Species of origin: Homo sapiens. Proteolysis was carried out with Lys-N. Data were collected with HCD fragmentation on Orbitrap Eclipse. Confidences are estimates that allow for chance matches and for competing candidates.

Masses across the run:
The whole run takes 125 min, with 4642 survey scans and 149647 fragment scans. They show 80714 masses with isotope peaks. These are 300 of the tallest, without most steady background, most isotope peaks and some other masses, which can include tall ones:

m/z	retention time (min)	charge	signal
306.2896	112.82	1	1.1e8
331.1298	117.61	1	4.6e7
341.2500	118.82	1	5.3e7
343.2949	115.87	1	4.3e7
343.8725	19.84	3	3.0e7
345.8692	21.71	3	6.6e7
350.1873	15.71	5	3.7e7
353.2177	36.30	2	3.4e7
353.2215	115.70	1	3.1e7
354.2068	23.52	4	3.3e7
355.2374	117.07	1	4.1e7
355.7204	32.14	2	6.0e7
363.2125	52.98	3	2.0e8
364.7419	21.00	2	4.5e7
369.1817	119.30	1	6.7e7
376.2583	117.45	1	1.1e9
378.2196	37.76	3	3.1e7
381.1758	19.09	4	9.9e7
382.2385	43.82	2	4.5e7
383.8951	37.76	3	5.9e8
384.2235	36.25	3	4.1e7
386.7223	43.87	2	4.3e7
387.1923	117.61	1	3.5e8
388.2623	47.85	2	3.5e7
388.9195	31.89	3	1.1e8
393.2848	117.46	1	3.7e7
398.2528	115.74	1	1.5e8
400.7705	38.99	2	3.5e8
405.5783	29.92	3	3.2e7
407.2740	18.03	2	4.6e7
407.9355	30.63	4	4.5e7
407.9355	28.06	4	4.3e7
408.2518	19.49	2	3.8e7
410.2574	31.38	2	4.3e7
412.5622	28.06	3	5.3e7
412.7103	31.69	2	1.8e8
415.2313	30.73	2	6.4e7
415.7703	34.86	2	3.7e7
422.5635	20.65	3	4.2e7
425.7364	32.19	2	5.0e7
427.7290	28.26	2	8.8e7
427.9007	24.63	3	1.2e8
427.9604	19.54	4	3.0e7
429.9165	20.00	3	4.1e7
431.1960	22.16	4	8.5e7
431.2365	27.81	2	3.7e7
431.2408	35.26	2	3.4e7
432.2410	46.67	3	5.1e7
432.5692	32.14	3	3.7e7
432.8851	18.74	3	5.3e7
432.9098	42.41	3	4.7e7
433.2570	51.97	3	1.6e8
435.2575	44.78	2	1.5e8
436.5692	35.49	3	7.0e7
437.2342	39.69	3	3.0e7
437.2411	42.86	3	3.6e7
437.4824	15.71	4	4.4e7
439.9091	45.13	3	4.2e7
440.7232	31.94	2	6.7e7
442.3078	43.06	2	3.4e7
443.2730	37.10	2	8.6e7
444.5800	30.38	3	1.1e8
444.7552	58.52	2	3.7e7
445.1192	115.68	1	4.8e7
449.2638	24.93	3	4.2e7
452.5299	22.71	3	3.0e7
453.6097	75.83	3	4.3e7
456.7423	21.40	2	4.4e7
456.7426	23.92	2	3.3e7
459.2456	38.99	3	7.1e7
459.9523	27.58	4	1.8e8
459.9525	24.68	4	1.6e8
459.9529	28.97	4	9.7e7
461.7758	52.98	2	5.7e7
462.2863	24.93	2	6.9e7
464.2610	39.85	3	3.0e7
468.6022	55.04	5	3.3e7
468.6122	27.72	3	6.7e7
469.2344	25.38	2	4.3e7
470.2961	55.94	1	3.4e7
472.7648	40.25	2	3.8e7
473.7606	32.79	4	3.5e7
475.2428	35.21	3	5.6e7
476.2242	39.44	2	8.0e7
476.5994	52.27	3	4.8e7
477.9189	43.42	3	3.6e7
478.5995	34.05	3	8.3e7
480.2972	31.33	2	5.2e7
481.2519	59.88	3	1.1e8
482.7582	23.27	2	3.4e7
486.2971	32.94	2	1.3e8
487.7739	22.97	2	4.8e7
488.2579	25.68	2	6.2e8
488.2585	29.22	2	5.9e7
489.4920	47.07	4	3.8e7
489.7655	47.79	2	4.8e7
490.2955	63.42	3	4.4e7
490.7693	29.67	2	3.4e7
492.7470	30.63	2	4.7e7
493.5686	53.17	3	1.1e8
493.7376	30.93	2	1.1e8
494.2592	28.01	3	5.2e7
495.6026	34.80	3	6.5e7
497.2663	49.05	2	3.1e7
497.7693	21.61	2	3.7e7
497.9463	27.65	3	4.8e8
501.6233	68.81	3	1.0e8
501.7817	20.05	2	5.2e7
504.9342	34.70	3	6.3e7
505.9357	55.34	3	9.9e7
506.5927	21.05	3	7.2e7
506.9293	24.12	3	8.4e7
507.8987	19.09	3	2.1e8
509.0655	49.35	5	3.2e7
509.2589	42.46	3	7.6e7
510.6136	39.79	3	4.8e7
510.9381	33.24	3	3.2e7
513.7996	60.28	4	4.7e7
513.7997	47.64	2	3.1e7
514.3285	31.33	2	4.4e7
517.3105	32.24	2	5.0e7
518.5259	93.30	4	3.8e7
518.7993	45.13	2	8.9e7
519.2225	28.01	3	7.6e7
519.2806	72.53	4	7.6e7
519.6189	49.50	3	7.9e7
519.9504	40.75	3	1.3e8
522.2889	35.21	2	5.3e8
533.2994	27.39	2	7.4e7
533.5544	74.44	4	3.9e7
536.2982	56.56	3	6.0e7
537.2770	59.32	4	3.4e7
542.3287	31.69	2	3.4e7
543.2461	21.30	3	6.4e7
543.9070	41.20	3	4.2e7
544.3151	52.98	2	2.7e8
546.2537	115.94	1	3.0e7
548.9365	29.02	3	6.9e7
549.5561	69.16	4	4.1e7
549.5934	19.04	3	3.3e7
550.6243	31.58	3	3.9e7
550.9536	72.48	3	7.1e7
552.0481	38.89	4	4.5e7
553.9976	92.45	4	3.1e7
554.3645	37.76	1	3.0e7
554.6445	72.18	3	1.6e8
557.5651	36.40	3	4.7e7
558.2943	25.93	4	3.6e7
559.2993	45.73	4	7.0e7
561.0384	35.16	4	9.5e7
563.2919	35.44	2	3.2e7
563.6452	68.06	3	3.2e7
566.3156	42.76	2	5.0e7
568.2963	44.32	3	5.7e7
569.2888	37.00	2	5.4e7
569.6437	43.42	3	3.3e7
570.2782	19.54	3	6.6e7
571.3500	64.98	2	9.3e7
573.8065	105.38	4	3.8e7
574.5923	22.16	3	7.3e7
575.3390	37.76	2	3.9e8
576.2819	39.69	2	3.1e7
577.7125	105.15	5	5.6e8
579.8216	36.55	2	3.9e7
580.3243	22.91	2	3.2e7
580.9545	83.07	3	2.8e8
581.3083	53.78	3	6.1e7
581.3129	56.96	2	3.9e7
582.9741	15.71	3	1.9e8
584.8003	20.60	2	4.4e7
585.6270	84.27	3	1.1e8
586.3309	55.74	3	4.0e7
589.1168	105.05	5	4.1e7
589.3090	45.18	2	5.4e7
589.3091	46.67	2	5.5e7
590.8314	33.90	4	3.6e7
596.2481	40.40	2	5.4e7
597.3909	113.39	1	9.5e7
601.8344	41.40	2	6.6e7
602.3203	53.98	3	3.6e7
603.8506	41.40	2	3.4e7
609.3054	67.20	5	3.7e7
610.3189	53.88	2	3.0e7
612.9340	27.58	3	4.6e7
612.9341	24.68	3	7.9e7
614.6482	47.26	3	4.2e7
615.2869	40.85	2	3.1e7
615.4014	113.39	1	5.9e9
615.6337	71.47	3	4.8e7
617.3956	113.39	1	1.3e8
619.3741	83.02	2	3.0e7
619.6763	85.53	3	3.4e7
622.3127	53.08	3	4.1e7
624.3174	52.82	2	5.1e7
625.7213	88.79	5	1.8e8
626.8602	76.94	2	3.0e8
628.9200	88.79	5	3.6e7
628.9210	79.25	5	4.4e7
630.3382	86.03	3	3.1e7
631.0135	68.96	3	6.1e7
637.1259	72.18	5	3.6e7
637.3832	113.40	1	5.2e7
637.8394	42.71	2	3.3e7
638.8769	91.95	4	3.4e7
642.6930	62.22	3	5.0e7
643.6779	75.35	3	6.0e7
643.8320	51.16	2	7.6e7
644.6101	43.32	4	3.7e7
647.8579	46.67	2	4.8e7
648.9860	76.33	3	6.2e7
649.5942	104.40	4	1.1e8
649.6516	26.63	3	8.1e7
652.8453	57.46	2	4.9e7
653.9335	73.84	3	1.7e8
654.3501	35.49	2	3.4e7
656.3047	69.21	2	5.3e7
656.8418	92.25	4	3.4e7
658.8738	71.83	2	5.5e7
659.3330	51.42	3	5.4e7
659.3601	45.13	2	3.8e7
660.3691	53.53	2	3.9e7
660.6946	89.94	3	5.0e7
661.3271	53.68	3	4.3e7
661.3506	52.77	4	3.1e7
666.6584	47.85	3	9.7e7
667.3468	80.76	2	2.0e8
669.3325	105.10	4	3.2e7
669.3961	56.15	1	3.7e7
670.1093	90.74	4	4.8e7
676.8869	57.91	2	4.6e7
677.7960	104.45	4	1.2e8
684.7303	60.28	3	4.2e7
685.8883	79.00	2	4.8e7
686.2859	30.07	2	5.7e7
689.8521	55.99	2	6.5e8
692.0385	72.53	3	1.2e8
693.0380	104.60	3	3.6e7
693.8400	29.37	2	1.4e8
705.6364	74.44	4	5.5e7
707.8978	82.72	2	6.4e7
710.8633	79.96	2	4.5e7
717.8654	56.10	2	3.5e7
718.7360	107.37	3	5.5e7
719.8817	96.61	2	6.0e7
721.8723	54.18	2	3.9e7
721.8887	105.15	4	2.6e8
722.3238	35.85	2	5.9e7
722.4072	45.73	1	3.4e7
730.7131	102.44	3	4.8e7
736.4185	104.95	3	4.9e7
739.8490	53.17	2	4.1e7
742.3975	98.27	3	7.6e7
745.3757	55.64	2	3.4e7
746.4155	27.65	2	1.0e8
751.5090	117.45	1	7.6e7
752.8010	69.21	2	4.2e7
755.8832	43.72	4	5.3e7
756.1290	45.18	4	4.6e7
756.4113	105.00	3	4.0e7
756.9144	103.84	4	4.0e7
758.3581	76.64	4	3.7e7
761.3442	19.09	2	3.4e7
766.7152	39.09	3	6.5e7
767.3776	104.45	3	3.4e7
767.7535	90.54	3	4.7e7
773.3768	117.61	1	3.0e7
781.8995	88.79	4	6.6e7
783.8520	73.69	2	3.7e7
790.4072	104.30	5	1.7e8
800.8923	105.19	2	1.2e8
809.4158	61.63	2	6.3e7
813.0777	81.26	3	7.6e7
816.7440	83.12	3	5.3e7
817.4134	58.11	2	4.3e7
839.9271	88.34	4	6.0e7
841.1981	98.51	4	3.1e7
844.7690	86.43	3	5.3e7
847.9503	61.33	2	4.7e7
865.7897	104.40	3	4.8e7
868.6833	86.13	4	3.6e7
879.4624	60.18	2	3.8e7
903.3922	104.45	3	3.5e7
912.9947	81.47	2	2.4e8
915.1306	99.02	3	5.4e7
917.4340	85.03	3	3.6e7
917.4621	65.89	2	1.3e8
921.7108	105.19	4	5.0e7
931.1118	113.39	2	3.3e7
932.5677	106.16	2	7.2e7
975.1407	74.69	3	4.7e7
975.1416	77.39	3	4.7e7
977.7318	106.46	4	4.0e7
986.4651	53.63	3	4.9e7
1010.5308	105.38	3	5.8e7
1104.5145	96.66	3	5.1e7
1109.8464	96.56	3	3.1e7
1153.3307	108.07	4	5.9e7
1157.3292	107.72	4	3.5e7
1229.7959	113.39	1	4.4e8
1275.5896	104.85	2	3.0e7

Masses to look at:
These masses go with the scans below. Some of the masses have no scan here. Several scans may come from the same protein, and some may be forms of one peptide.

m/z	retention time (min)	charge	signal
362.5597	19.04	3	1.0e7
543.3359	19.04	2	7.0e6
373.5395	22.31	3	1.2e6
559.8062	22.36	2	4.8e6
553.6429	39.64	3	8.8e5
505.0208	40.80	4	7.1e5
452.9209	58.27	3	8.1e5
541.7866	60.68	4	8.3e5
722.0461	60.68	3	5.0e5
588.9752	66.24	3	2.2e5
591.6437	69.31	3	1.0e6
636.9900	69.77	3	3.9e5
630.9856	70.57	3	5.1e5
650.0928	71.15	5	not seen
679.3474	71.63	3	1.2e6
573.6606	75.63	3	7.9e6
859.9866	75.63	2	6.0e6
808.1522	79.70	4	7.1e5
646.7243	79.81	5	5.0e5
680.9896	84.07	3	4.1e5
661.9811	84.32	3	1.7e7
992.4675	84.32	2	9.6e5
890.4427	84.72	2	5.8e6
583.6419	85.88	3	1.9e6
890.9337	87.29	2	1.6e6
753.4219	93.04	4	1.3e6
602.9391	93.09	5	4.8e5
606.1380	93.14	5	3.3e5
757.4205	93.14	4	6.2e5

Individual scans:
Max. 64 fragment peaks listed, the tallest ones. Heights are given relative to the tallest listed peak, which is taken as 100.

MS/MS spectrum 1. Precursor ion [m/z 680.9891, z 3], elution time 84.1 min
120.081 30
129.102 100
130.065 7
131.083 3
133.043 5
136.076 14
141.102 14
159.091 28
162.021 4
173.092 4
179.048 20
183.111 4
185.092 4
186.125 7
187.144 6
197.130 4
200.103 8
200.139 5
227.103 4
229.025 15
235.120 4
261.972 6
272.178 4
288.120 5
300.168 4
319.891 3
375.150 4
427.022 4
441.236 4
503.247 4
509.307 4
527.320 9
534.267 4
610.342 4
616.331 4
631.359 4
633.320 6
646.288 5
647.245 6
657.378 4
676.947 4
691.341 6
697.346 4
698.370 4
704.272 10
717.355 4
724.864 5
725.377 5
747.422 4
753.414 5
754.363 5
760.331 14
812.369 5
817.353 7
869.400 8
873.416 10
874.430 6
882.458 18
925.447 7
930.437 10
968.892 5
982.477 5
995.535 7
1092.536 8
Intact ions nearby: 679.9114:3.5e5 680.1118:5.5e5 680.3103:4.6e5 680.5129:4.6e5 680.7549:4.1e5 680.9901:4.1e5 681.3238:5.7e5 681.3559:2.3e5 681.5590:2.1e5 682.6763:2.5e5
Top candidate: KC[+57.0215]D[+57.0215]ENILWLDYKNIC[+57.0215] - very low, 20%; KC[+57.0215]DE[+57.0215]NILWLDYKNIC[+57.0215] - very low, 15%; KC[+57.0215]DENILWLD[+57.0215]YKNIC[+57.0215] - very low, 10%; [+57.0215]-KC[+57.0215]DENILWLDYKNIC[+57.0215] - very low, 10%
The doubt is over which residue is modified.
Source protein: Pyruvate kinase PKM (PKM, P14618), if the peptide is right
Peak assignments for the first candidate:
133.043: Imm-C(cam)
136.076: Imm-Y
159.091: Imm-W
179.048: y1
534.267: y4
697.346: y5
704.272: b5
717.355: y11-H2O^2
754.363: b11^2
812.369: y6
817.353: b6
925.447: y7
930.437: b7

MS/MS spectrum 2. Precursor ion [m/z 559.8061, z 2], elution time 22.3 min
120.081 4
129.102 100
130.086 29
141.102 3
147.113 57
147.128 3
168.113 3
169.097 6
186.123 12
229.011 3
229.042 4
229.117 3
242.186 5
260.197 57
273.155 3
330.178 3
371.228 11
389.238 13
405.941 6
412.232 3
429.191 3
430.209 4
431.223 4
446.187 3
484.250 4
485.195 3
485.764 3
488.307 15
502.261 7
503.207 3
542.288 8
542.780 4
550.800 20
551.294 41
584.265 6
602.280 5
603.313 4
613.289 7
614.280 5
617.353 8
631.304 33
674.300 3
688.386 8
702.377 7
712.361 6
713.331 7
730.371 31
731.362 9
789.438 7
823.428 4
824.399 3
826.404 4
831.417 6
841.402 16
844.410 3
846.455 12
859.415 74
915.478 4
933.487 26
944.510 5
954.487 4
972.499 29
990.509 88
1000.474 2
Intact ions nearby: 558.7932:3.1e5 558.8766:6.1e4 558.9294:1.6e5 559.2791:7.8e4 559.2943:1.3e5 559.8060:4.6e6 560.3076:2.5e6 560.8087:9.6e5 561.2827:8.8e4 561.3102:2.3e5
Top candidate: KGSGTAEVELK - high, 99%
Source protein: Pyruvate kinase PKM (PKM, P14618)
Peak assignments:
129.102: y1-H2O
130.086: y1-NH3
147.113: y1
168.113: b2-H2O
169.097: b2-NH3
186.123: b2
229.117: internal EV
242.186: y2-H2O
260.197: y2
273.155: b3
330.178: b4
371.228: y3-H2O
389.238: y3
430.209: b9^2
431.223: b5
484.250: b6-H2O
488.307: y4
502.261: b6
550.800: precursor-H2O^2
551.294: precursor-NH3^2
603.313: a7
613.289: b7-H2O
614.280: b7-NH3
617.353: y5
631.304: b7
688.386: y6
702.377: a8
712.361: b8-H2O
730.371: b8
789.438: y7
831.417: a9
841.402: b9-H2O
846.455: y8
859.415: b9
915.478: y9-H2O
933.487: y9
954.487: b10-H2O
972.499: b10
990.509: y10

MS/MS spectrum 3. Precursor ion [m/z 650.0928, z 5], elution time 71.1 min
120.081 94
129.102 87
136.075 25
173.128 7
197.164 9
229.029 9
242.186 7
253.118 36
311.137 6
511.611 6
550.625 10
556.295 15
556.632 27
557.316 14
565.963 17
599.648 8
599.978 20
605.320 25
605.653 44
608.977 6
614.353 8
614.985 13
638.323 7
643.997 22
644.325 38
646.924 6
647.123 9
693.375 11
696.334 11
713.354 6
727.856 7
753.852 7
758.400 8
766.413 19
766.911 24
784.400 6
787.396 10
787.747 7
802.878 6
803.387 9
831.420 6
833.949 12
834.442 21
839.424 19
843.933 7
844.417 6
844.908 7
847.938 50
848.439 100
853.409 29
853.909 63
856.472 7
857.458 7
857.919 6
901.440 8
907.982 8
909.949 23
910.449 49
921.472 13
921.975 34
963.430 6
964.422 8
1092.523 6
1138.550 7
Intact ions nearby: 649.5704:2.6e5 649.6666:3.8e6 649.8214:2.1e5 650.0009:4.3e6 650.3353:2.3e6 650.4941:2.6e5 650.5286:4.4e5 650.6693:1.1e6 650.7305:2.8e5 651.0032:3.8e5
Top candidate: unidentified

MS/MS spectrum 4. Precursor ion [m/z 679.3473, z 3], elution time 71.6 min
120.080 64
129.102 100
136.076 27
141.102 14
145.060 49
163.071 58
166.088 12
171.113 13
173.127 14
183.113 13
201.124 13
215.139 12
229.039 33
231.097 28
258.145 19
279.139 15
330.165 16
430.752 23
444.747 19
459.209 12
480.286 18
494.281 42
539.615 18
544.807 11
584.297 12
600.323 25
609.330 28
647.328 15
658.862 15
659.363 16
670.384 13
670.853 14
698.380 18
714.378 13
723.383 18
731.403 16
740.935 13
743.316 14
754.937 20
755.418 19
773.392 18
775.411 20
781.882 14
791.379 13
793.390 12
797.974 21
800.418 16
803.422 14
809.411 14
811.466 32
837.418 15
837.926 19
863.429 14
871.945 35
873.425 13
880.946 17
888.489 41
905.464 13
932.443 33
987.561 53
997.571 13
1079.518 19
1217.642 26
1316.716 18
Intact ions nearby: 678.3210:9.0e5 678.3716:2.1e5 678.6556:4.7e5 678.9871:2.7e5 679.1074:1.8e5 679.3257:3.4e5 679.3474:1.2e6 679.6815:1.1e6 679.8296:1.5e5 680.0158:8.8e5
Top candidate: KQKGADFLVTEVENGGSLGS - high, 99%
Source protein: Pyruvate kinase PKM (PKM, P14618)
Peak assignments:
120.080: b2-H2O^2
145.060: y2-H2O
163.071: y2
171.113: internal LG
173.127: internal VT-CO
183.113: internal VT-H2O
201.124: internal VT
231.097: internal TE
258.145: y3-H2O
330.165: internal VTE
444.747: b8^2
459.209: internal TEVE
494.281: b9^2
544.807: b10^2
600.323: b11-H2O^2
609.330: b11^2
658.862: b12^2
659.363: b12^2+i
714.378: b13-H2O^2
723.383: b13^2
775.411: b7
800.418: b15-NH3^2
837.418: b16^2
837.926: b16^2+i
871.945: b17-H2O^2
880.946: b17^2
888.489: b8
987.561: b9
1217.642: b11
1316.716: b12

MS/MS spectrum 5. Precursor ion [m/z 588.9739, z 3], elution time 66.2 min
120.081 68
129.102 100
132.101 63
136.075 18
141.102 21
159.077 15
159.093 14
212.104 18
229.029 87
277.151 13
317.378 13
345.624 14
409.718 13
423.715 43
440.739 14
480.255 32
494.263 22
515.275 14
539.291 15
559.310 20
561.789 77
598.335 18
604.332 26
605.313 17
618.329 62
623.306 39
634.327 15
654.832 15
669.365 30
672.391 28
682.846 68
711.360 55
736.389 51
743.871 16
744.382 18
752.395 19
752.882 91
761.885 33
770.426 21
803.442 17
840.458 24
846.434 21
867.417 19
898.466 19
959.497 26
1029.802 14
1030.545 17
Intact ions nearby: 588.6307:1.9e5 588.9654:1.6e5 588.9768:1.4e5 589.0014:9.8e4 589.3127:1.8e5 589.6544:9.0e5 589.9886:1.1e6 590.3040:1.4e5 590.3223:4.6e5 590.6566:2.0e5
Top candidate: KPVIC[+57.0215]ATQMLESM[+15.9949]IK - high, 99%
Source protein: Pyruvate kinase PKM (PKM, P14618)
Peak assignments:
129.102: y1-H2O
440.739: b8-H2O^2
494.263: y4
515.275: b9^2
559.310: y5-CH4SO
598.335: b5
623.306: y5
669.365: b6
672.391: y6-CH4SO
736.389: y6
770.426: b7
867.417: y7
898.466: b8

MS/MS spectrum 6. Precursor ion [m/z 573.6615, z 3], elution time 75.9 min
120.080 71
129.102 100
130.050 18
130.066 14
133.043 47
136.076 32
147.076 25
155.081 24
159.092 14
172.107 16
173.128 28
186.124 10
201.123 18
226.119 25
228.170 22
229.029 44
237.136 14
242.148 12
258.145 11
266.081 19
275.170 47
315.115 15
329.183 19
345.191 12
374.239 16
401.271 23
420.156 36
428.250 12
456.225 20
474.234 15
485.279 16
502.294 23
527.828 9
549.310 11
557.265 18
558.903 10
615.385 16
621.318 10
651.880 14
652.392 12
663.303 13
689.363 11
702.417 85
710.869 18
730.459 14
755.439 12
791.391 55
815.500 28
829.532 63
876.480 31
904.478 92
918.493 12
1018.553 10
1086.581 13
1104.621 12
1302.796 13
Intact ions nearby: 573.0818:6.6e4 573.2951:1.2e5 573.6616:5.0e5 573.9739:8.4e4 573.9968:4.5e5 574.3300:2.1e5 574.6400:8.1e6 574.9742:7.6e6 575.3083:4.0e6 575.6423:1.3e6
Top candidate: KIYVDDGLISLQVKQ - high, 99%
Source protein: Pyruvate kinase PKM (PKM, P14618)
Peak assignments:
130.050: y1-NH3
136.076: Imm-Y
147.076: y1
258.145: y2-NH3
275.170: y2
329.183: internal SLQ
374.239: y3
428.250: internal SLQV
485.279: y4-NH3
502.294: y4
615.385: y5
702.417: y6
791.391: b7
815.500: y7
876.480: a8
904.478: b8
1086.581: b10-H2O

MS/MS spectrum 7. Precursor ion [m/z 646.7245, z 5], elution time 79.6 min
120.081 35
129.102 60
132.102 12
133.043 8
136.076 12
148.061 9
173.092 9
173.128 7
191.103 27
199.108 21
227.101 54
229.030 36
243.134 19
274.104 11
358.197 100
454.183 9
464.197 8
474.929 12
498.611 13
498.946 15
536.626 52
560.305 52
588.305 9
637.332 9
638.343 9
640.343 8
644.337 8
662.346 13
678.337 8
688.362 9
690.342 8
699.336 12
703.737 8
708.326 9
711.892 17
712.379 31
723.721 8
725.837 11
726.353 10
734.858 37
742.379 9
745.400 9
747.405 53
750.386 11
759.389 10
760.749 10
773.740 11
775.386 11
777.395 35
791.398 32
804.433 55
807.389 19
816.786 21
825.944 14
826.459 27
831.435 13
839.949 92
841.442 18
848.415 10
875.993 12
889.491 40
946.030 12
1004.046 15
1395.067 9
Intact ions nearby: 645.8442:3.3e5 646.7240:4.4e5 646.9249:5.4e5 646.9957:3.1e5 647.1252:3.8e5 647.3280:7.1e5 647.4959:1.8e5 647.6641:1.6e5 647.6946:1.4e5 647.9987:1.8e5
Top candidate: KKPRPTRAEGSDVANAVLDGADC[+57.0215]IMLSGETA - fairly high, 90%
Source protein: Pyruvate kinase PKM (PKM, P14618)
Peak assignments:
129.102: b2^2
133.043: Imm-C(cam)
173.092: y2-H2O
191.103: y2
199.108: internal PT
274.104: internal EGS
464.197: y5
474.929: b13^3
498.611: b14^3
498.946: b14^3+i
536.626: b15^3
560.305: b16^3
688.362: b20^3
708.326: y7
711.892: b13^2
747.405: b14^2
750.386: b22^3
804.433: b15^2
831.435: b16-NH3^2
839.949: b16^2
841.442: b24^3
889.491: b17^2
946.030: b18^2

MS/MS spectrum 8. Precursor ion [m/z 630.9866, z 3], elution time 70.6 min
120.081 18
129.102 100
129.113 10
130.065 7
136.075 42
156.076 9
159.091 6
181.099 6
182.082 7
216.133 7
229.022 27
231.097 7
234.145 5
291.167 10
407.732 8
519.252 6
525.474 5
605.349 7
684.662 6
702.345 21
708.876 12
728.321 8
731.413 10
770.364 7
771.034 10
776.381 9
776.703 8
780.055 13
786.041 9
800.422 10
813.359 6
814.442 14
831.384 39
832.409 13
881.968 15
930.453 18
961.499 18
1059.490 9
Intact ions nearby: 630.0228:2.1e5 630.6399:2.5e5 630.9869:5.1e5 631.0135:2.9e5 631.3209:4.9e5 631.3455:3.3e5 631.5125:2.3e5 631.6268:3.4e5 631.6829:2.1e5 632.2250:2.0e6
Top candidate: KGADFLVTEVEN[-17.0265]GGSLGSK - very low, 35%
Source protein: Pyruvate kinase PKM (PKM, P14618), if the peptide is right
Peak assignments:
120.081: b3-H2O^2
129.102: y1-H2O
216.133: y2-H2O
234.145: y2
291.167: y3
407.732: b8-H2O^2
519.252: b5
702.345: y8
731.413: b7
814.442: b8-H2O
831.384: y9
930.453: y10
961.499: b9
1059.490: y11

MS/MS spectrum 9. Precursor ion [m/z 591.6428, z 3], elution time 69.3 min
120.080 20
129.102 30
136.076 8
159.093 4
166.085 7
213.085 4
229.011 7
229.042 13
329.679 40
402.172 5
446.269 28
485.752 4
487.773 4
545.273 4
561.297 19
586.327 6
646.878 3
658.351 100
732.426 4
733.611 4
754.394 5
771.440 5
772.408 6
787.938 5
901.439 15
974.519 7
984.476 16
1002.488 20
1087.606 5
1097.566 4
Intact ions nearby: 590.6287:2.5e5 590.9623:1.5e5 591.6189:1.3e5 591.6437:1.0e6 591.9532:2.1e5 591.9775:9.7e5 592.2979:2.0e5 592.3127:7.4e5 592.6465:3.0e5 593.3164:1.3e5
Top candidate: KITGWGEETLPDGRTL - fairly high, 90%
Source protein: Tubulointerstitial nephritis antigen-like (TINAGL1, Q9GZM7)
Peak assignments:
159.093: Imm-W
213.085: internal PD
329.679: y6^2
446.269: y4
561.297: y5
658.351: y6
771.440: y7
901.439: b8
984.476: b9-H2O
1002.488: b9
1097.566: b10-H2O

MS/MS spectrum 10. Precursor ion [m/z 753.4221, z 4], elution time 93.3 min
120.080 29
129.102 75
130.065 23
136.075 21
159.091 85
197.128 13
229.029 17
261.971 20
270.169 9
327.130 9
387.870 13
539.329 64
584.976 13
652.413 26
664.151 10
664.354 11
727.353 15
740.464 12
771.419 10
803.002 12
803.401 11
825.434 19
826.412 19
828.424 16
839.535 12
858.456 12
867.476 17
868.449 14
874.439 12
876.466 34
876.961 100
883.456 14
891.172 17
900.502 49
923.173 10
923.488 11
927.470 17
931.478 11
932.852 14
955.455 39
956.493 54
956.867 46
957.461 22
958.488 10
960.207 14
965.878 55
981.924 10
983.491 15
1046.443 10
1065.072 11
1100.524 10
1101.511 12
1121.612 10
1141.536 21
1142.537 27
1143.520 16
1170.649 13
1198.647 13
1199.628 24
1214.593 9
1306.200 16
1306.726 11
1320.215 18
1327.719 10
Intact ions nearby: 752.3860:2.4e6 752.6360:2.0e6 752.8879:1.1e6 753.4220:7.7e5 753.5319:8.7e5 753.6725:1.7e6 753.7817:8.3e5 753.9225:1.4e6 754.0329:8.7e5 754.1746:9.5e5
Top candidate: KKGDVVIVLTGWRPGSGFTNTMRVVPVP - fairly high, 90%
Source protein: Pyruvate kinase PKM (PKM, P14618)
Peak assignments:
120.080: Imm-F
129.102: b2^2
159.091: Imm-W
197.128: y2-H2O
740.464: b7
839.535: b8
867.476: b24^3
900.502: b25^3
932.852: b26^3
965.878: b27^3
Probable co-eluting peptide: KNSSYFVEWIPNNVKTAVC[+57.0215]DIPPRGL (4+, m/z 751.89): y5 539.329, y6 652.413, b7 826.412, y8 927.470, b8 955.455, b9 1141.536

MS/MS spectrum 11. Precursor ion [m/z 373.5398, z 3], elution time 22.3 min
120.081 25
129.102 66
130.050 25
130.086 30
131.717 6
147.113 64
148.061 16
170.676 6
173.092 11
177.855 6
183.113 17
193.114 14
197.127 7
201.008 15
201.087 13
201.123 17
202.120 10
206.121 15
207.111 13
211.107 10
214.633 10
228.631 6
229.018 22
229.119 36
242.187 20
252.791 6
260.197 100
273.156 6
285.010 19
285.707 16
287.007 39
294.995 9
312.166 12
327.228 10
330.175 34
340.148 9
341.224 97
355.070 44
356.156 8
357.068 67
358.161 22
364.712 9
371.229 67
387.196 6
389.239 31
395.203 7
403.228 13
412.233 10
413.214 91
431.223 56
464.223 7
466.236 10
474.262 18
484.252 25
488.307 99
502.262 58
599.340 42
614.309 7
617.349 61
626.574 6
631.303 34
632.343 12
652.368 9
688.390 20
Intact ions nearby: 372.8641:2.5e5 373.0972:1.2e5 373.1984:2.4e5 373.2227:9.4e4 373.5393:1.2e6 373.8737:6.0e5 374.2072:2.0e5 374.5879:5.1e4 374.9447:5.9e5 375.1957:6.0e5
The same neutral mass as scan 2, at another charge and at about the same time. Shared peaks include scan 2's b6, b7, y1, y2, y3, y4, y5 and y6.
Top candidate: KGSGTAEVELK - high, 99%
Source protein: Pyruvate kinase PKM (PKM, P14618)
Peak assignments:
129.102: y1-H2O
130.086: y1-NH3
147.113: y1
173.092: internal TA
201.087: internal AE
201.123: internal EV-CO
207.111: b5-H2O^2
211.107: internal EV-H2O
229.119: internal EV
242.187: y2-H2O
260.197: y2
273.156: b3
312.166: b4-H2O
330.175: b4
340.148: internal EVE-H2O
358.161: internal EVE
371.229: y3-H2O
389.239: y3
403.228: a5
413.214: b5-H2O
431.223: b5
484.252: b6-H2O
488.307: y4
502.262: b6
599.340: y5-H2O
617.349: y5
631.303: b7
688.390: y6

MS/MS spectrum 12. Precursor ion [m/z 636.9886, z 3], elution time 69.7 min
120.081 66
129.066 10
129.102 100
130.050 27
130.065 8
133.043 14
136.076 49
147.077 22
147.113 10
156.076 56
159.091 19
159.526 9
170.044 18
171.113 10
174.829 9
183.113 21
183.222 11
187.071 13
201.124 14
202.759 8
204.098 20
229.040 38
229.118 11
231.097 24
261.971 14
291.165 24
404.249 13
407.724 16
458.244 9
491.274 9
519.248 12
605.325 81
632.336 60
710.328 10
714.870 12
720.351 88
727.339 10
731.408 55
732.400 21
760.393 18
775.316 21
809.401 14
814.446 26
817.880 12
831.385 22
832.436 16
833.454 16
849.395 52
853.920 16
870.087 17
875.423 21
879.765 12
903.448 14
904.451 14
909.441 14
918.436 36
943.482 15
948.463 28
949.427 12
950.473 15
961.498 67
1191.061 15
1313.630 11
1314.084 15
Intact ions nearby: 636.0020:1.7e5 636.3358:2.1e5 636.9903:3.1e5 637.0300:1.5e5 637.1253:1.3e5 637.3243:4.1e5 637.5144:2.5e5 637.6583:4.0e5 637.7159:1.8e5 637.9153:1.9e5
Top candidate: KGADFLVTEVEN[+0.9840]GGSLGSK - high, 99%
Source protein: Pyruvate kinase PKM (PKM, P14618)
Peak assignments:
120.081: b3-H2O^2
129.066: internal GA
129.102: y1-H2O
147.113: y1
171.113: internal LG
183.113: internal VT-H2O
187.071: internal AD
201.124: internal VT
229.118: internal EV
231.097: internal TE
291.165: y3
404.249: y4
407.724: b8-H2O^2
605.325: y7
632.336: b6
720.351: y8
731.408: b7
814.446: b8-H2O
831.385: y9-H2O
849.395: y9
943.482: b9-H2O
948.463: y10
961.498: b9

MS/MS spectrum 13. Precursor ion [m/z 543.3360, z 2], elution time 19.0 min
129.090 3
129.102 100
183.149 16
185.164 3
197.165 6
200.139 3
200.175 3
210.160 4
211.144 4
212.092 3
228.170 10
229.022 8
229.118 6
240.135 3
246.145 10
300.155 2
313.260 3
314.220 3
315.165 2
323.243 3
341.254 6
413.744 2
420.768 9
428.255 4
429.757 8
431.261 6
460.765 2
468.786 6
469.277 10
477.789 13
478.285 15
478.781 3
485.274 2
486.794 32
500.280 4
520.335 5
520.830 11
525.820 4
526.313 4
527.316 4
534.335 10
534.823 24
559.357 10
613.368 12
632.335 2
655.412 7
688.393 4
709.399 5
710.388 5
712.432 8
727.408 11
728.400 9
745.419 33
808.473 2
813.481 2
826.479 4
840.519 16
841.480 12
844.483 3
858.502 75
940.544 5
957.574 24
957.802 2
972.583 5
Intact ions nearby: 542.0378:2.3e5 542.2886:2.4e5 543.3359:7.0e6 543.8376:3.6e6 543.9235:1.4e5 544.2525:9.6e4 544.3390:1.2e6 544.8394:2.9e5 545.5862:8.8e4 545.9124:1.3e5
Top candidate: KVLGEKGKNI - high, 99%
Source protein: Pyruvate kinase PKM (PKM, P14618)
Peak assignments:
200.175: a2
210.160: b2-H2O
211.144: b2-NH3
228.170: b2
229.118: y2-NH3
246.145: y2
300.155: internal LGE
313.260: a3
314.220: internal KGK
315.165: internal GEK
323.243: b3-H2O
341.254: b3
420.768: b8^2
429.757: y8^2
431.261: y4
468.786: b9-H2O^2
469.277: b9-NH3^2
477.789: b9^2
527.316: b5
534.335: precursor-H2O^2
534.823: precursor-NH3^2
559.357: y5
655.412: b6
688.393: y6
712.432: b7
727.408: y7-H2O
728.400: y7-NH3
745.419: y7
841.480: y8-NH3
858.502: y8
940.544: y9-NH3
957.574: y9

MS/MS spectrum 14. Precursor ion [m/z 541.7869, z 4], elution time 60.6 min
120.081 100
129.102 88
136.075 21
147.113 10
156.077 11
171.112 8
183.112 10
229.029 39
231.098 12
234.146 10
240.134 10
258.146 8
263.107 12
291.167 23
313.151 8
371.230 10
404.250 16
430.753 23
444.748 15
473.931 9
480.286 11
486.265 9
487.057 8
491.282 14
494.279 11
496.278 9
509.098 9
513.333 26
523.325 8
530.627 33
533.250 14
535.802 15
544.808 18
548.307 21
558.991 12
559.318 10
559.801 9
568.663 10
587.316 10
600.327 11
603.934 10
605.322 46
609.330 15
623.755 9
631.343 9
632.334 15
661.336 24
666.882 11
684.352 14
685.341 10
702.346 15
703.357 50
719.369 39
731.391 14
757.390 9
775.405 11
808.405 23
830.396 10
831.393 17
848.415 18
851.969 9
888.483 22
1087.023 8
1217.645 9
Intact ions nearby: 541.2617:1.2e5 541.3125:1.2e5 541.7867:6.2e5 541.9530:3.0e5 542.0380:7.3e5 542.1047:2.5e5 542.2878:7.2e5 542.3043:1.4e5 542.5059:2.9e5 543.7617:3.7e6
Relative to scan 4, this peptide measures about 128.10 Da heavier. Recurring here: that scan's b7, b8, b8^2, b9^2, b10^2, b11 and b11^2. Shifted by that mass: scan 4's y2 to 291.167 (y3 here).
Top candidate: KQKGADFLVTEVENGGSLGSK - high, 99%
Source protein: Pyruvate kinase PKM (PKM, P14618)
Peak assignments:
120.081: b2-H2O^2
129.102: y1-H2O
147.113: y1
171.112: internal LG
231.098: internal TE
234.146: y2
240.134: b2-NH3
258.146: internal GSL
291.167: y3
404.250: y4
444.748: b8^2
491.282: y5
494.279: b9^2
535.802: b10-H2O^2
544.808: b10^2
548.307: y6
587.316: y7-H2O
600.327: b11-H2O^2
605.322: y7
609.330: b11^2
702.346: y8-NH3
719.369: y8
757.390: b7-H2O
775.405: b7
830.396: y9-H2O
831.393: y9-NH3
848.415: y9
888.483: b8
1217.645: b11

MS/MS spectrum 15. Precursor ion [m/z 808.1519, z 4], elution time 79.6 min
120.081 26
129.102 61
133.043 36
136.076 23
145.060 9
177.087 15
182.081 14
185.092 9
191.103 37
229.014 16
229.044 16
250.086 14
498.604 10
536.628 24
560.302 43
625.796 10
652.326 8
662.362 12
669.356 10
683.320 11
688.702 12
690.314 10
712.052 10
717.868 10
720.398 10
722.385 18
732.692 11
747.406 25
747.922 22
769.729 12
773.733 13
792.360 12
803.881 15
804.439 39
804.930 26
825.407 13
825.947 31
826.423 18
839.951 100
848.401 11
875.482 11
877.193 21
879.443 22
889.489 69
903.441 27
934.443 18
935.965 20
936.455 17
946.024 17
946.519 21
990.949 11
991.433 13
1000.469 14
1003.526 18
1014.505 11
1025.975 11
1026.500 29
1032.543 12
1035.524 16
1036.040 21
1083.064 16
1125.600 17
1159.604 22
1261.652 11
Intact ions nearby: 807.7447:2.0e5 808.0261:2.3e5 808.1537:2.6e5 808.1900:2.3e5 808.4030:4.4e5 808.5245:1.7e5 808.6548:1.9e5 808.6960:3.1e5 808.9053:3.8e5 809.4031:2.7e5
The same neutral mass as scan 7, at another charge and at about the same time. Recurring here: that scan's b14^3, b15^2, b15^3, b16^2, b16^3, b17^2, b18^2 and y2.
Top candidate: KKPRPTRAEGSDVANAVLDGADC[+57.0215]IMLSGETA - fairly high, 90%
Source protein: Pyruvate kinase PKM (PKM, P14618)
Peak assignments:
129.102: b2^2
133.043: Imm-C(cam)
191.103: y2
498.604: b14^3
536.628: b15^3
560.302: b16^3
662.362: b12^2
669.356: b19^3
690.314: y7-H2O
712.052: b21^3
747.406: b14^2
804.439: b15^2
839.951: b16^2
889.489: b17^2
946.024: b18^2
946.519: b18^2+i
1003.526: b19^2
1261.652: b24^2

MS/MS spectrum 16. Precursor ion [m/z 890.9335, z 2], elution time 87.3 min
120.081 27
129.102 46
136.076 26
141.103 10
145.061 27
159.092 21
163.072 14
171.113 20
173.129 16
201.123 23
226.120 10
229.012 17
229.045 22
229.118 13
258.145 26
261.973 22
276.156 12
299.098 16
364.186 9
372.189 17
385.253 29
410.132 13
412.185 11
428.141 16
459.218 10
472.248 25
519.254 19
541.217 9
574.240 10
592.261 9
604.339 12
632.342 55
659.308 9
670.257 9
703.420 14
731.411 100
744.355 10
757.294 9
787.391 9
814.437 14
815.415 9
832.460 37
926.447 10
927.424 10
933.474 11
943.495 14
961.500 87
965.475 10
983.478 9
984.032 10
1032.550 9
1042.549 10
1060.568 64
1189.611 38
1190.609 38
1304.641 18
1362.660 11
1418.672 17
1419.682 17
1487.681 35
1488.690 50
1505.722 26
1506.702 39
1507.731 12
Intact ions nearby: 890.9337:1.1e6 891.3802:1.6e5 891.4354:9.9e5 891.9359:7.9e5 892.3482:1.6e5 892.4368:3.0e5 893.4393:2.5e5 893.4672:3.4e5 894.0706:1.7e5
Against scan 12, this peptide measures about 128.09 Da lighter. The peaks in common include scan 12's b6, b7 and b9. Moved by the same mass: scan 12's y3 to 163.072 (y2 here), y4 to 276.156 (y3 here), y8 to 592.261 (y7 here).
Top candidate: KGADFLVTEVEN[+0.9840]GGSLGS - high, 99%
Source protein: Pyruvate kinase PKM (PKM, P14618)
Peak assignments:
120.081: Imm-F
145.061: y2-H2O
163.072: y2
171.113: internal LG
173.129: internal VT-CO
201.123: internal VT
229.118: internal EV
258.145: y3-H2O
276.156: y3
372.189: b4
459.218: y6-H2O
472.248: b9-H2O^2
519.254: b5
592.261: y7
632.342: b6
703.420: a7
731.411: b7
744.355: b15-H2O^2
832.460: b8
943.495: b9-H2O
961.500: b9
1060.568: b10
1189.611: b11
1190.609: b11+i
1304.641: b12
1418.672: b14
1419.682: b14+i
1488.690: b15-NH3
1505.722: b15
1506.702: y15-H2O

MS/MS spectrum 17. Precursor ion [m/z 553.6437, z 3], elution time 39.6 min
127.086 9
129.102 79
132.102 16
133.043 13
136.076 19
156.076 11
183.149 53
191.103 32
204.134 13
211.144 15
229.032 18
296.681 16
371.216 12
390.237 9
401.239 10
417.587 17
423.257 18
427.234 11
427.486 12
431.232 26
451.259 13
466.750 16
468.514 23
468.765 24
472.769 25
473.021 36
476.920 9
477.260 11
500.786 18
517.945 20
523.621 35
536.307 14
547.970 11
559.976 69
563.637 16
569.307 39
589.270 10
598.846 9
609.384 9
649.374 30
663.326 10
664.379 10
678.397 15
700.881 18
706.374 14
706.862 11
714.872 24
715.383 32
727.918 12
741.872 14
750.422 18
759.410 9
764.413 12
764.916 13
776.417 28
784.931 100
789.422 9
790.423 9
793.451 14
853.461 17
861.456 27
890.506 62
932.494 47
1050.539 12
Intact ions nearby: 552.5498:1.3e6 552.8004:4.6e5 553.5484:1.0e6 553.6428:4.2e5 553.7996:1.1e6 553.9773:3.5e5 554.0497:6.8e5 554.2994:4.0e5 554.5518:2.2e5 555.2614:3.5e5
Top candidate: KRVPQC[+57.0215]PSGRVYVL - fairly high, 90%
Source protein: Proteasomal ubiquitin receptor ADRM1 (ADRM1, Q16186)
Peak assignments:
132.102: y1
133.043: Imm-C(cam)
136.076: Imm-Y
296.681: b5-NH3^2
477.260: b8^2
547.970: precursor-NH3^3
609.384: b5
706.374: b12-NH3^2
714.872: b12^2
764.413: b13^2
764.916: b13^2+i
776.417: y7-NH3
793.451: y7
890.506: y8
1050.539: y9

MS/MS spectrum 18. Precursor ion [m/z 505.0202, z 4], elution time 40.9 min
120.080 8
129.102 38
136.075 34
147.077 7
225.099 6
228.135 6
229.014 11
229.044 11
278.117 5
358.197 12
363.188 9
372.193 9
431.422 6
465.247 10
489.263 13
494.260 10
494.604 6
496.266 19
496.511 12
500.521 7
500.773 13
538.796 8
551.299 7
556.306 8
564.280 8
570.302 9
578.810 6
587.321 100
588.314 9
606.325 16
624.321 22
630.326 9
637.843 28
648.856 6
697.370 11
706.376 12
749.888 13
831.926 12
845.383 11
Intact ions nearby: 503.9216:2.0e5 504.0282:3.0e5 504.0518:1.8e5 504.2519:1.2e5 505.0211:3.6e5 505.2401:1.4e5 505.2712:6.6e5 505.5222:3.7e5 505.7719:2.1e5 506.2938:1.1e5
Top candidate: KGGIYSHTPVSLGRPERY - fairly high, 90%
Source protein: Tubulointerstitial nephritis antigen-like (TINAGL1, Q9GZM7)
Peak assignments:
136.075: Imm-Y
225.099: internal SH
228.135: internal GGI
363.188: b7-H2O^2
372.193: b7^2
489.263: y8^2
500.521: precursor-H2O^4
500.773: precursor-H2O^4+i
538.796: y9^2
564.280: y4
578.810: y10-NH3^2
587.321: y10^2
588.314: b6-H2O
606.325: b6
630.326: y17^3
637.843: y11^2
697.370: y12-H2O^2
706.376: y12^2
749.888: y13^2
831.926: b16-NH3^2

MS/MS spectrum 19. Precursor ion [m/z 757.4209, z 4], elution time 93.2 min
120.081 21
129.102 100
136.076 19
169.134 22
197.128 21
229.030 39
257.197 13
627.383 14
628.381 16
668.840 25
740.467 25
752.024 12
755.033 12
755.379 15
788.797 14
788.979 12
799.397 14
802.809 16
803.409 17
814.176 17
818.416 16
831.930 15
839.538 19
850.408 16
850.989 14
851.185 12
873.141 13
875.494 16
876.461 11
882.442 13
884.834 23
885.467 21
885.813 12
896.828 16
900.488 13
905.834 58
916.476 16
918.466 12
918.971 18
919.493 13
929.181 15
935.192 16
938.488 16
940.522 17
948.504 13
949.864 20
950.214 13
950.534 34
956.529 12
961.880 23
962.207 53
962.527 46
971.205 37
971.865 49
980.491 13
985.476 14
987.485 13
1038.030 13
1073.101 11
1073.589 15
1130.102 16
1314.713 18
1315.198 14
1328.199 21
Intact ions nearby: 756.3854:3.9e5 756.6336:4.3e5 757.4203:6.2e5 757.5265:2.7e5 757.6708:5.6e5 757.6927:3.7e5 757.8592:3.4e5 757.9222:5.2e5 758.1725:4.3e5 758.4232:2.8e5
Against scan 10, this peptide measures about 16.00 Da heavier. Recurring here: that scan's b2^2, b7 and b8. Moved by the same mass, divided by the ion's charge: scan 10's b25^3 to 905.834, b27^3 to 971.205.
Top candidate: KKGDVVIVLTGWRPGSGFTNTM[+15.9949]RVVPVP - fairly high, 90%
Source protein: Pyruvate kinase PKM (PKM, P14618)
Peak assignments:
120.081: Imm-F
129.102: b2^2
197.128: y2-H2O
257.197: b2
627.383: b6
740.467: b7
839.538: b8
905.834: b25^3
971.205: b27^3
1038.030: y19^2

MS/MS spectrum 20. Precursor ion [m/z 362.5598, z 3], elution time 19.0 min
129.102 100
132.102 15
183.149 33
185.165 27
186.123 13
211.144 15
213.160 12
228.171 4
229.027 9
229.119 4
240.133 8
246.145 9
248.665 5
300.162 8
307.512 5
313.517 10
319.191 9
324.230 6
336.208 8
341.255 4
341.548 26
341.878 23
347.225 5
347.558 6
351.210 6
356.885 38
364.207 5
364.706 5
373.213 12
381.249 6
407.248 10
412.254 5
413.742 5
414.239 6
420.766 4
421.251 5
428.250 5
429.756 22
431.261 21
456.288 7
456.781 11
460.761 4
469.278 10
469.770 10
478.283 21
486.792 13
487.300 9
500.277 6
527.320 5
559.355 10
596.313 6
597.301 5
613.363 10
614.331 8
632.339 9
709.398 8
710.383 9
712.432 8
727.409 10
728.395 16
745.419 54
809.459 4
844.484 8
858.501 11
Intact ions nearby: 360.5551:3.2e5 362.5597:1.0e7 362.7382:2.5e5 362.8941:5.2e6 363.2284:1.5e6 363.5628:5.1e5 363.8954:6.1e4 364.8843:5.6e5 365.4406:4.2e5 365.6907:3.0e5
Same neutral mass as scan 13, in a different charge state and at about the same time. The peaks in common include scan 13's b7, b8^2, y2, y4, y5, y7, y8 and y8^2.
Top candidate: KVLGEKGKNI - high, 99%
Source protein: Pyruvate kinase PKM (PKM, P14618)
Peak assignments:
132.102: y1
211.144: b2-NH3
228.171: b2
229.119: y2-NH3
246.145: y2
324.230: b3-NH3
341.255: b3
356.885: precursor-NH3^3
364.207: y7-H2O^2
373.213: y7^2
381.249: b4-NH3
412.254: b8-NH3^2
414.239: y4-NH3
420.766: b8^2
428.250: internal LGEK
429.756: y8^2
431.261: y4
469.278: b9-NH3^2
527.320: b5
559.355: y5
712.432: b7
727.409: y7-H2O
728.395: y7-NH3
745.419: y7
858.501: y8

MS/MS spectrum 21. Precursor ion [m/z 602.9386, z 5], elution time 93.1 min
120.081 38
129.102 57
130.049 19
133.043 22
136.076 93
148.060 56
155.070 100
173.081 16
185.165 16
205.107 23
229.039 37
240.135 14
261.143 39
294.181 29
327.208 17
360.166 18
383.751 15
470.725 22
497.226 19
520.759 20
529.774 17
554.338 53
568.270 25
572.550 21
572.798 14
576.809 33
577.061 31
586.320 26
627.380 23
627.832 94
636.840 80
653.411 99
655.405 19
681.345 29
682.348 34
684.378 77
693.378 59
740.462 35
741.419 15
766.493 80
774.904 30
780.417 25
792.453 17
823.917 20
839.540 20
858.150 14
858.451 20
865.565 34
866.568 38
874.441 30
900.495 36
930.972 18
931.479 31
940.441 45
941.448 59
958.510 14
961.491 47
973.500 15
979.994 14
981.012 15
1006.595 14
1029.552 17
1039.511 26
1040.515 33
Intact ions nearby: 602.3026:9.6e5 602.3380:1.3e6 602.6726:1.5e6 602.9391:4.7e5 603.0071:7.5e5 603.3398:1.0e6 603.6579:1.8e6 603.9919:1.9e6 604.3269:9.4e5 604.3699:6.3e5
The same neutral mass as scan 10, in a different charge state and at about the same time. Recurring here: scan 10's b2^2, b7 and b25^3.
Top candidate: KKGDVVIVLTGWRPGSGFTNTMRVVPVP - low, 60%
Source protein: Pyruvate kinase PKM (PKM, P14618), if the peptide is right
Peak assignments:
120.081: Imm-F
129.102: b2^2
294.181: y3-H2O
627.380: b6
740.462: b7
900.495: b25^3

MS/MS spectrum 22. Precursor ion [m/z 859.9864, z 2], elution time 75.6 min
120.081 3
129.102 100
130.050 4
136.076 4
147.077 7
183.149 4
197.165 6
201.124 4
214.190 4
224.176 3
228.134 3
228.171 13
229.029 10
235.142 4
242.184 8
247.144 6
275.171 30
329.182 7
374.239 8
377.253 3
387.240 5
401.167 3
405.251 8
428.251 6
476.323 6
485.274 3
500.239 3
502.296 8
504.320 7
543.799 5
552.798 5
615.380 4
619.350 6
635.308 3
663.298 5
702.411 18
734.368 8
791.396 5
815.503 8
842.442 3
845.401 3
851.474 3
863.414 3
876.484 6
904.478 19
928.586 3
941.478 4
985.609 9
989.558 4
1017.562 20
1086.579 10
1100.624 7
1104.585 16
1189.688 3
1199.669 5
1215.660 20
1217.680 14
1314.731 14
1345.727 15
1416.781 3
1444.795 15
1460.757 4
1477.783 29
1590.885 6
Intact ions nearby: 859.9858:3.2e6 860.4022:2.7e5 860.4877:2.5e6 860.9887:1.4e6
The same neutral mass as scan 6, at another charge and at about the same time. Shared peaks include scan 6's b8, y1, y2, y3, y4, y5, y6 and y7.
Top candidate: KIYVDDGLISLQVKQ - high, 99%
Source protein: Pyruvate kinase PKM (PKM, P14618)
Peak assignments:
130.050: y1-NH3
136.076: Imm-Y
147.077: y1
201.124: internal IS
214.190: a2
224.176: b2-H2O
228.134: internal QV
228.171: internal VK
242.184: b2
275.171: y2
329.182: internal SLQ
374.239: y3
377.253: a3
387.240: b3-H2O
401.167: internal DDGL
405.251: b3
428.251: internal SLQV
476.323: a4
485.274: y4-NH3
502.296: y4
504.320: b4
543.799: b10-H2O^2
552.798: b10^2
615.380: y5
619.350: b5
702.411: y6
734.368: b6
791.396: b7
815.503: y7
851.474: precursor-NH3^2
876.484: a8
904.478: b8
928.586: y8
985.609: y9
1017.562: b9
1086.579: b10-H2O
1100.624: y10
1104.585: b10
1189.688: a11
1199.669: b11-H2O
1215.660: y11
1217.680: b11
1314.731: y12
1345.727: b12
1444.795: b13
1460.757: y13-NH3
1477.783: y13
1590.885: y14

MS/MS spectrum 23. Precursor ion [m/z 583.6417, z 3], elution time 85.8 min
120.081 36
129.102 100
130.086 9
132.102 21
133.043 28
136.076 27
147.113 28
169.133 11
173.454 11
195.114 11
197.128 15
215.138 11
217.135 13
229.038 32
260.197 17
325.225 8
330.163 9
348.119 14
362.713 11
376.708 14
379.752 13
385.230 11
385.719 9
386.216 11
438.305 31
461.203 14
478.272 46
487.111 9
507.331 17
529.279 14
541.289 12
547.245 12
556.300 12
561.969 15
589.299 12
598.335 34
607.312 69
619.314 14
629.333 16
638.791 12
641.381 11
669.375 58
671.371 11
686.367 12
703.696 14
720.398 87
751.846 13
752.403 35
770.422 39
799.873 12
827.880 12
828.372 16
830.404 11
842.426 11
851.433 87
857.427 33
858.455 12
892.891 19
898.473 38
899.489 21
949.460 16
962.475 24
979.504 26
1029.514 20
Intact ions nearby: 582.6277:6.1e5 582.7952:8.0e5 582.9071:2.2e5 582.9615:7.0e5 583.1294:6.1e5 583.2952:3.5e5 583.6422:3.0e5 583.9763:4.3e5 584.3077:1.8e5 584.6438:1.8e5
Compared with scan 5, this peptide measures about 16.00 Da lighter. The peaks in common include scan 5's b5, b6, b7 and b8. Moved by the same mass: that scan's y4 to 478.272, y5 to 607.312, y6 to 720.398, y7 to 851.433.
Top candidate: KPVIC[+57.0215]ATQMLESMIK - high, 99%
Source protein: Pyruvate kinase PKM (PKM, P14618)
Peak assignments:
129.102: y1-H2O
130.086: y1-NH3
133.043: Imm-C(cam)
147.113: y1
169.133: internal PV-CO
197.128: internal PV
260.197: y2
325.225: b3
330.163: internal LES
376.708: b7-H2O^2
385.719: b7^2
438.305: b4
461.203: internal MLES
478.272: y4
589.299: y5-H2O
598.335: b5
607.312: y5
641.381: a6
669.375: b6
720.398: y6
752.403: b7-H2O
770.422: b7
851.433: y7
898.473: b8
962.475: y8-NH3
979.504: y8
1029.514: b9

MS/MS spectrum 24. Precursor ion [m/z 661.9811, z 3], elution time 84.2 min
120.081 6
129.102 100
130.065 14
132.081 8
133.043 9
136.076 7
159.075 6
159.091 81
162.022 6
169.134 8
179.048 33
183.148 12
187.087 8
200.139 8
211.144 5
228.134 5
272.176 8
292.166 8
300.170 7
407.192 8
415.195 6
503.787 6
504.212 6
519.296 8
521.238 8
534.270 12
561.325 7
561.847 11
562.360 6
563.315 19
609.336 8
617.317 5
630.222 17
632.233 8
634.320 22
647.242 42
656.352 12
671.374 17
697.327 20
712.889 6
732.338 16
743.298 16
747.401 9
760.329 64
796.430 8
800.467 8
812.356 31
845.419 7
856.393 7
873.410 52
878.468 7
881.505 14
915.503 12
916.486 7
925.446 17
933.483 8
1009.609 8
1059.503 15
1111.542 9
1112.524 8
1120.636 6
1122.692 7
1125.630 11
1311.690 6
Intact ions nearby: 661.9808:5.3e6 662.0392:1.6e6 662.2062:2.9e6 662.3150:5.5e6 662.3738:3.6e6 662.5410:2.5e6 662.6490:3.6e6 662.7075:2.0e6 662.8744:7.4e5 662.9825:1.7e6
Top candidate: KC[+57.0215]DENILWLDYKNIC[+57.0215] - high, 99%
Source protein: Pyruvate kinase PKM (PKM, P14618)
Peak assignments:
133.043: Imm-C(cam)
136.076: Imm-Y
159.091: Imm-W
179.048: y1
200.139: internal NI-CO
228.134: internal NI
272.176: internal LW-CO
292.166: internal YK
300.170: internal LW
407.192: internal DYK
415.195: internal WLD
521.238: b8-H2O^2
534.270: y4
630.222: b5-NH3
647.242: b5
697.327: y5
732.338: a6
743.298: b6-NH3
760.329: b6
812.356: y6
845.419: a7
856.393: b7-NH3
873.410: b7
925.446: y7
1059.503: b8
1111.542: y8

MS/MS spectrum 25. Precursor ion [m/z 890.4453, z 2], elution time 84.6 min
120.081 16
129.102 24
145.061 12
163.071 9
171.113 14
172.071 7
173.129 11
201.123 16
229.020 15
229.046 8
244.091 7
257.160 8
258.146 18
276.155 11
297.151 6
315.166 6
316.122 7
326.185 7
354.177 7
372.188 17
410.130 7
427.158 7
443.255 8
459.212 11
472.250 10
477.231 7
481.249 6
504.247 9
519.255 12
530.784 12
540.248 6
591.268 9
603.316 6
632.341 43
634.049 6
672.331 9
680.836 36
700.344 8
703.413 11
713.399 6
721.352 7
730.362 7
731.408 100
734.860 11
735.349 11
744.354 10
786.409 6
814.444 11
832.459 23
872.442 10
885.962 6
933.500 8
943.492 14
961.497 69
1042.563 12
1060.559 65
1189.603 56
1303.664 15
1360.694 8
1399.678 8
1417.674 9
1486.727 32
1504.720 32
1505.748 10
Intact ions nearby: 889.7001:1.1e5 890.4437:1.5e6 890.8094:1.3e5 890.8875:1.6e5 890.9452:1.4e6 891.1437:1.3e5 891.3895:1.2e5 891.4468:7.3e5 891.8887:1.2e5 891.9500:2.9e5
Relative to scan 16, this peptide measures about 0.98 Da lighter. Recurring here: that scan's b6, b7, b8, b9, b10, b11, y2 and y3. Moved by the same mass: that scan's b12 to 1303.664, b14 to 1417.674, b15 to 1504.720.
Top candidate: KGADFLVTEVENGGSLGS - high, 99%
Source protein: Pyruvate kinase PKM (PKM, P14618)
Peak assignments:
120.081: Imm-F
145.061: y2-H2O
163.071: y2
171.113: internal LG
172.071: internal NG
173.129: internal VT-CO
201.123: internal VT
244.091: internal EN
257.160: b3
258.146: y3-H2O
276.155: y3
315.166: internal GGSL
316.122: internal NGGS
354.177: b4-H2O
372.188: b4
459.212: y6-H2O
472.250: b9-H2O^2
477.231: y6
481.249: b9^2
519.255: b5
530.784: b10^2
591.268: y7
632.341: b6
672.331: b13-NH3^2
680.836: b13^2
700.344: b14-H2O^2
703.413: a7
713.399: b7-H2O
731.408: b7
744.354: b15-NH3^2
814.444: b8-H2O
832.459: b8
933.500: a9
943.492: b9-H2O
961.497: b9
1042.563: b10-H2O
1060.559: b10
1189.603: b11
1303.664: b12
1360.694: b13
1399.678: b14-H2O
1417.674: b14
1486.727: b15-H2O
1504.720: b15

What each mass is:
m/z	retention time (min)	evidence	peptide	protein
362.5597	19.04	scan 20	KVLGEKGKNI	PKM
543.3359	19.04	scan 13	KVLGEKGKNI	PKM
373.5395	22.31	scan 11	KGSGTAEVELK	PKM
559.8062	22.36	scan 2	KGSGTAEVELK	PKM
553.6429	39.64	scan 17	KRVPQC[+57.0215]PSGRVYVL	ADRM1
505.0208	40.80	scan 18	KGGIYSHTPVSLGRPERY	TINAGL1
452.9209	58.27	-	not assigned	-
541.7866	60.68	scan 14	KQKGADFLVTEVENGGSLGSK	PKM
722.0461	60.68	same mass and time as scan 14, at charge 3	KQKGADFLVTEVENGGSLGSK	PKM
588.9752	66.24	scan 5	KPVIC[+57.0215]ATQMLESM[+15.9949]IK	PKM
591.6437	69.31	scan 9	KITGWGEETLPDGRTL	TINAGL1
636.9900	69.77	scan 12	KGADFLVTEVEN[+0.9840]GGSLGSK	PKM
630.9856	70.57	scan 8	KGADFLVTEVEN[-17.0265]GGSLGSK (only a guess)	PKM, if the peptide is right
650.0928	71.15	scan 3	not assigned	-
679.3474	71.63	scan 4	KQKGADFLVTEVENGGSLGS	PKM
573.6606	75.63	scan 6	KIYVDDGLISLQVKQ	PKM
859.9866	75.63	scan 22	KIYVDDGLISLQVKQ	PKM
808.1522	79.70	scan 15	KKPRPTRAEGSDVANAVLDGADC[+57.0215]IMLSGETA	PKM
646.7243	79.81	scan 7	KKPRPTRAEGSDVANAVLDGADC[+57.0215]IMLSGETA	PKM
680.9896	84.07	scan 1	KC[+57.0215]D[+57.0215]ENILWLDYKNIC[+57.0215] (only a guess)	PKM, if the peptide is right
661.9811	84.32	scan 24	KC[+57.0215]DENILWLDYKNIC[+57.0215]	PKM
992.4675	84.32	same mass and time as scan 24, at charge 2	KC[+57.0215]DENILWLDYKNIC[+57.0215]	PKM
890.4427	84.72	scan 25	KGADFLVTEVENGGSLGS	PKM
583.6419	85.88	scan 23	KPVIC[+57.0215]ATQMLESMIK	PKM
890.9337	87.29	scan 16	KGADFLVTEVEN[+0.9840]GGSLGS	PKM
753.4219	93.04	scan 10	KKGDVVIVLTGWRPGSGFTNTMRVVPVP	PKM
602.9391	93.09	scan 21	KKGDVVIVLTGWRPGSGFTNTMRVVPVP (uncertain)	PKM, if the peptide is right
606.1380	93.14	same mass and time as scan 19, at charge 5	KKGDVVIVLTGWRPGSGFTNTM[+15.9949]RVVPVP	PKM
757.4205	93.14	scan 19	KKGDVVIVLTGWRPGSGFTNTM[+15.9949]RVVPVP	PKM

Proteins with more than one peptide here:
- Scans 2, 4, 5, 6, 7, 10, 11, 12, 13, 14, 15, 16, 19, 20, 22, 23, 24 and 25: 11 peptides of Pyruvate kinase PKM (PKM, P14618). These scans cover residues 125-135, 151-165, 173-206, 256-265, 322-366 and 504-531 of its 531 residues. Scans 1, 8 and 21 may belong here too.
- Scans 9 and 18: 2 peptides of Tubulointerstitial nephritis antigen-like (TINAGL1, Q9GZM7). These scans cover residues 377-394 and 403-418 of its 467 residues.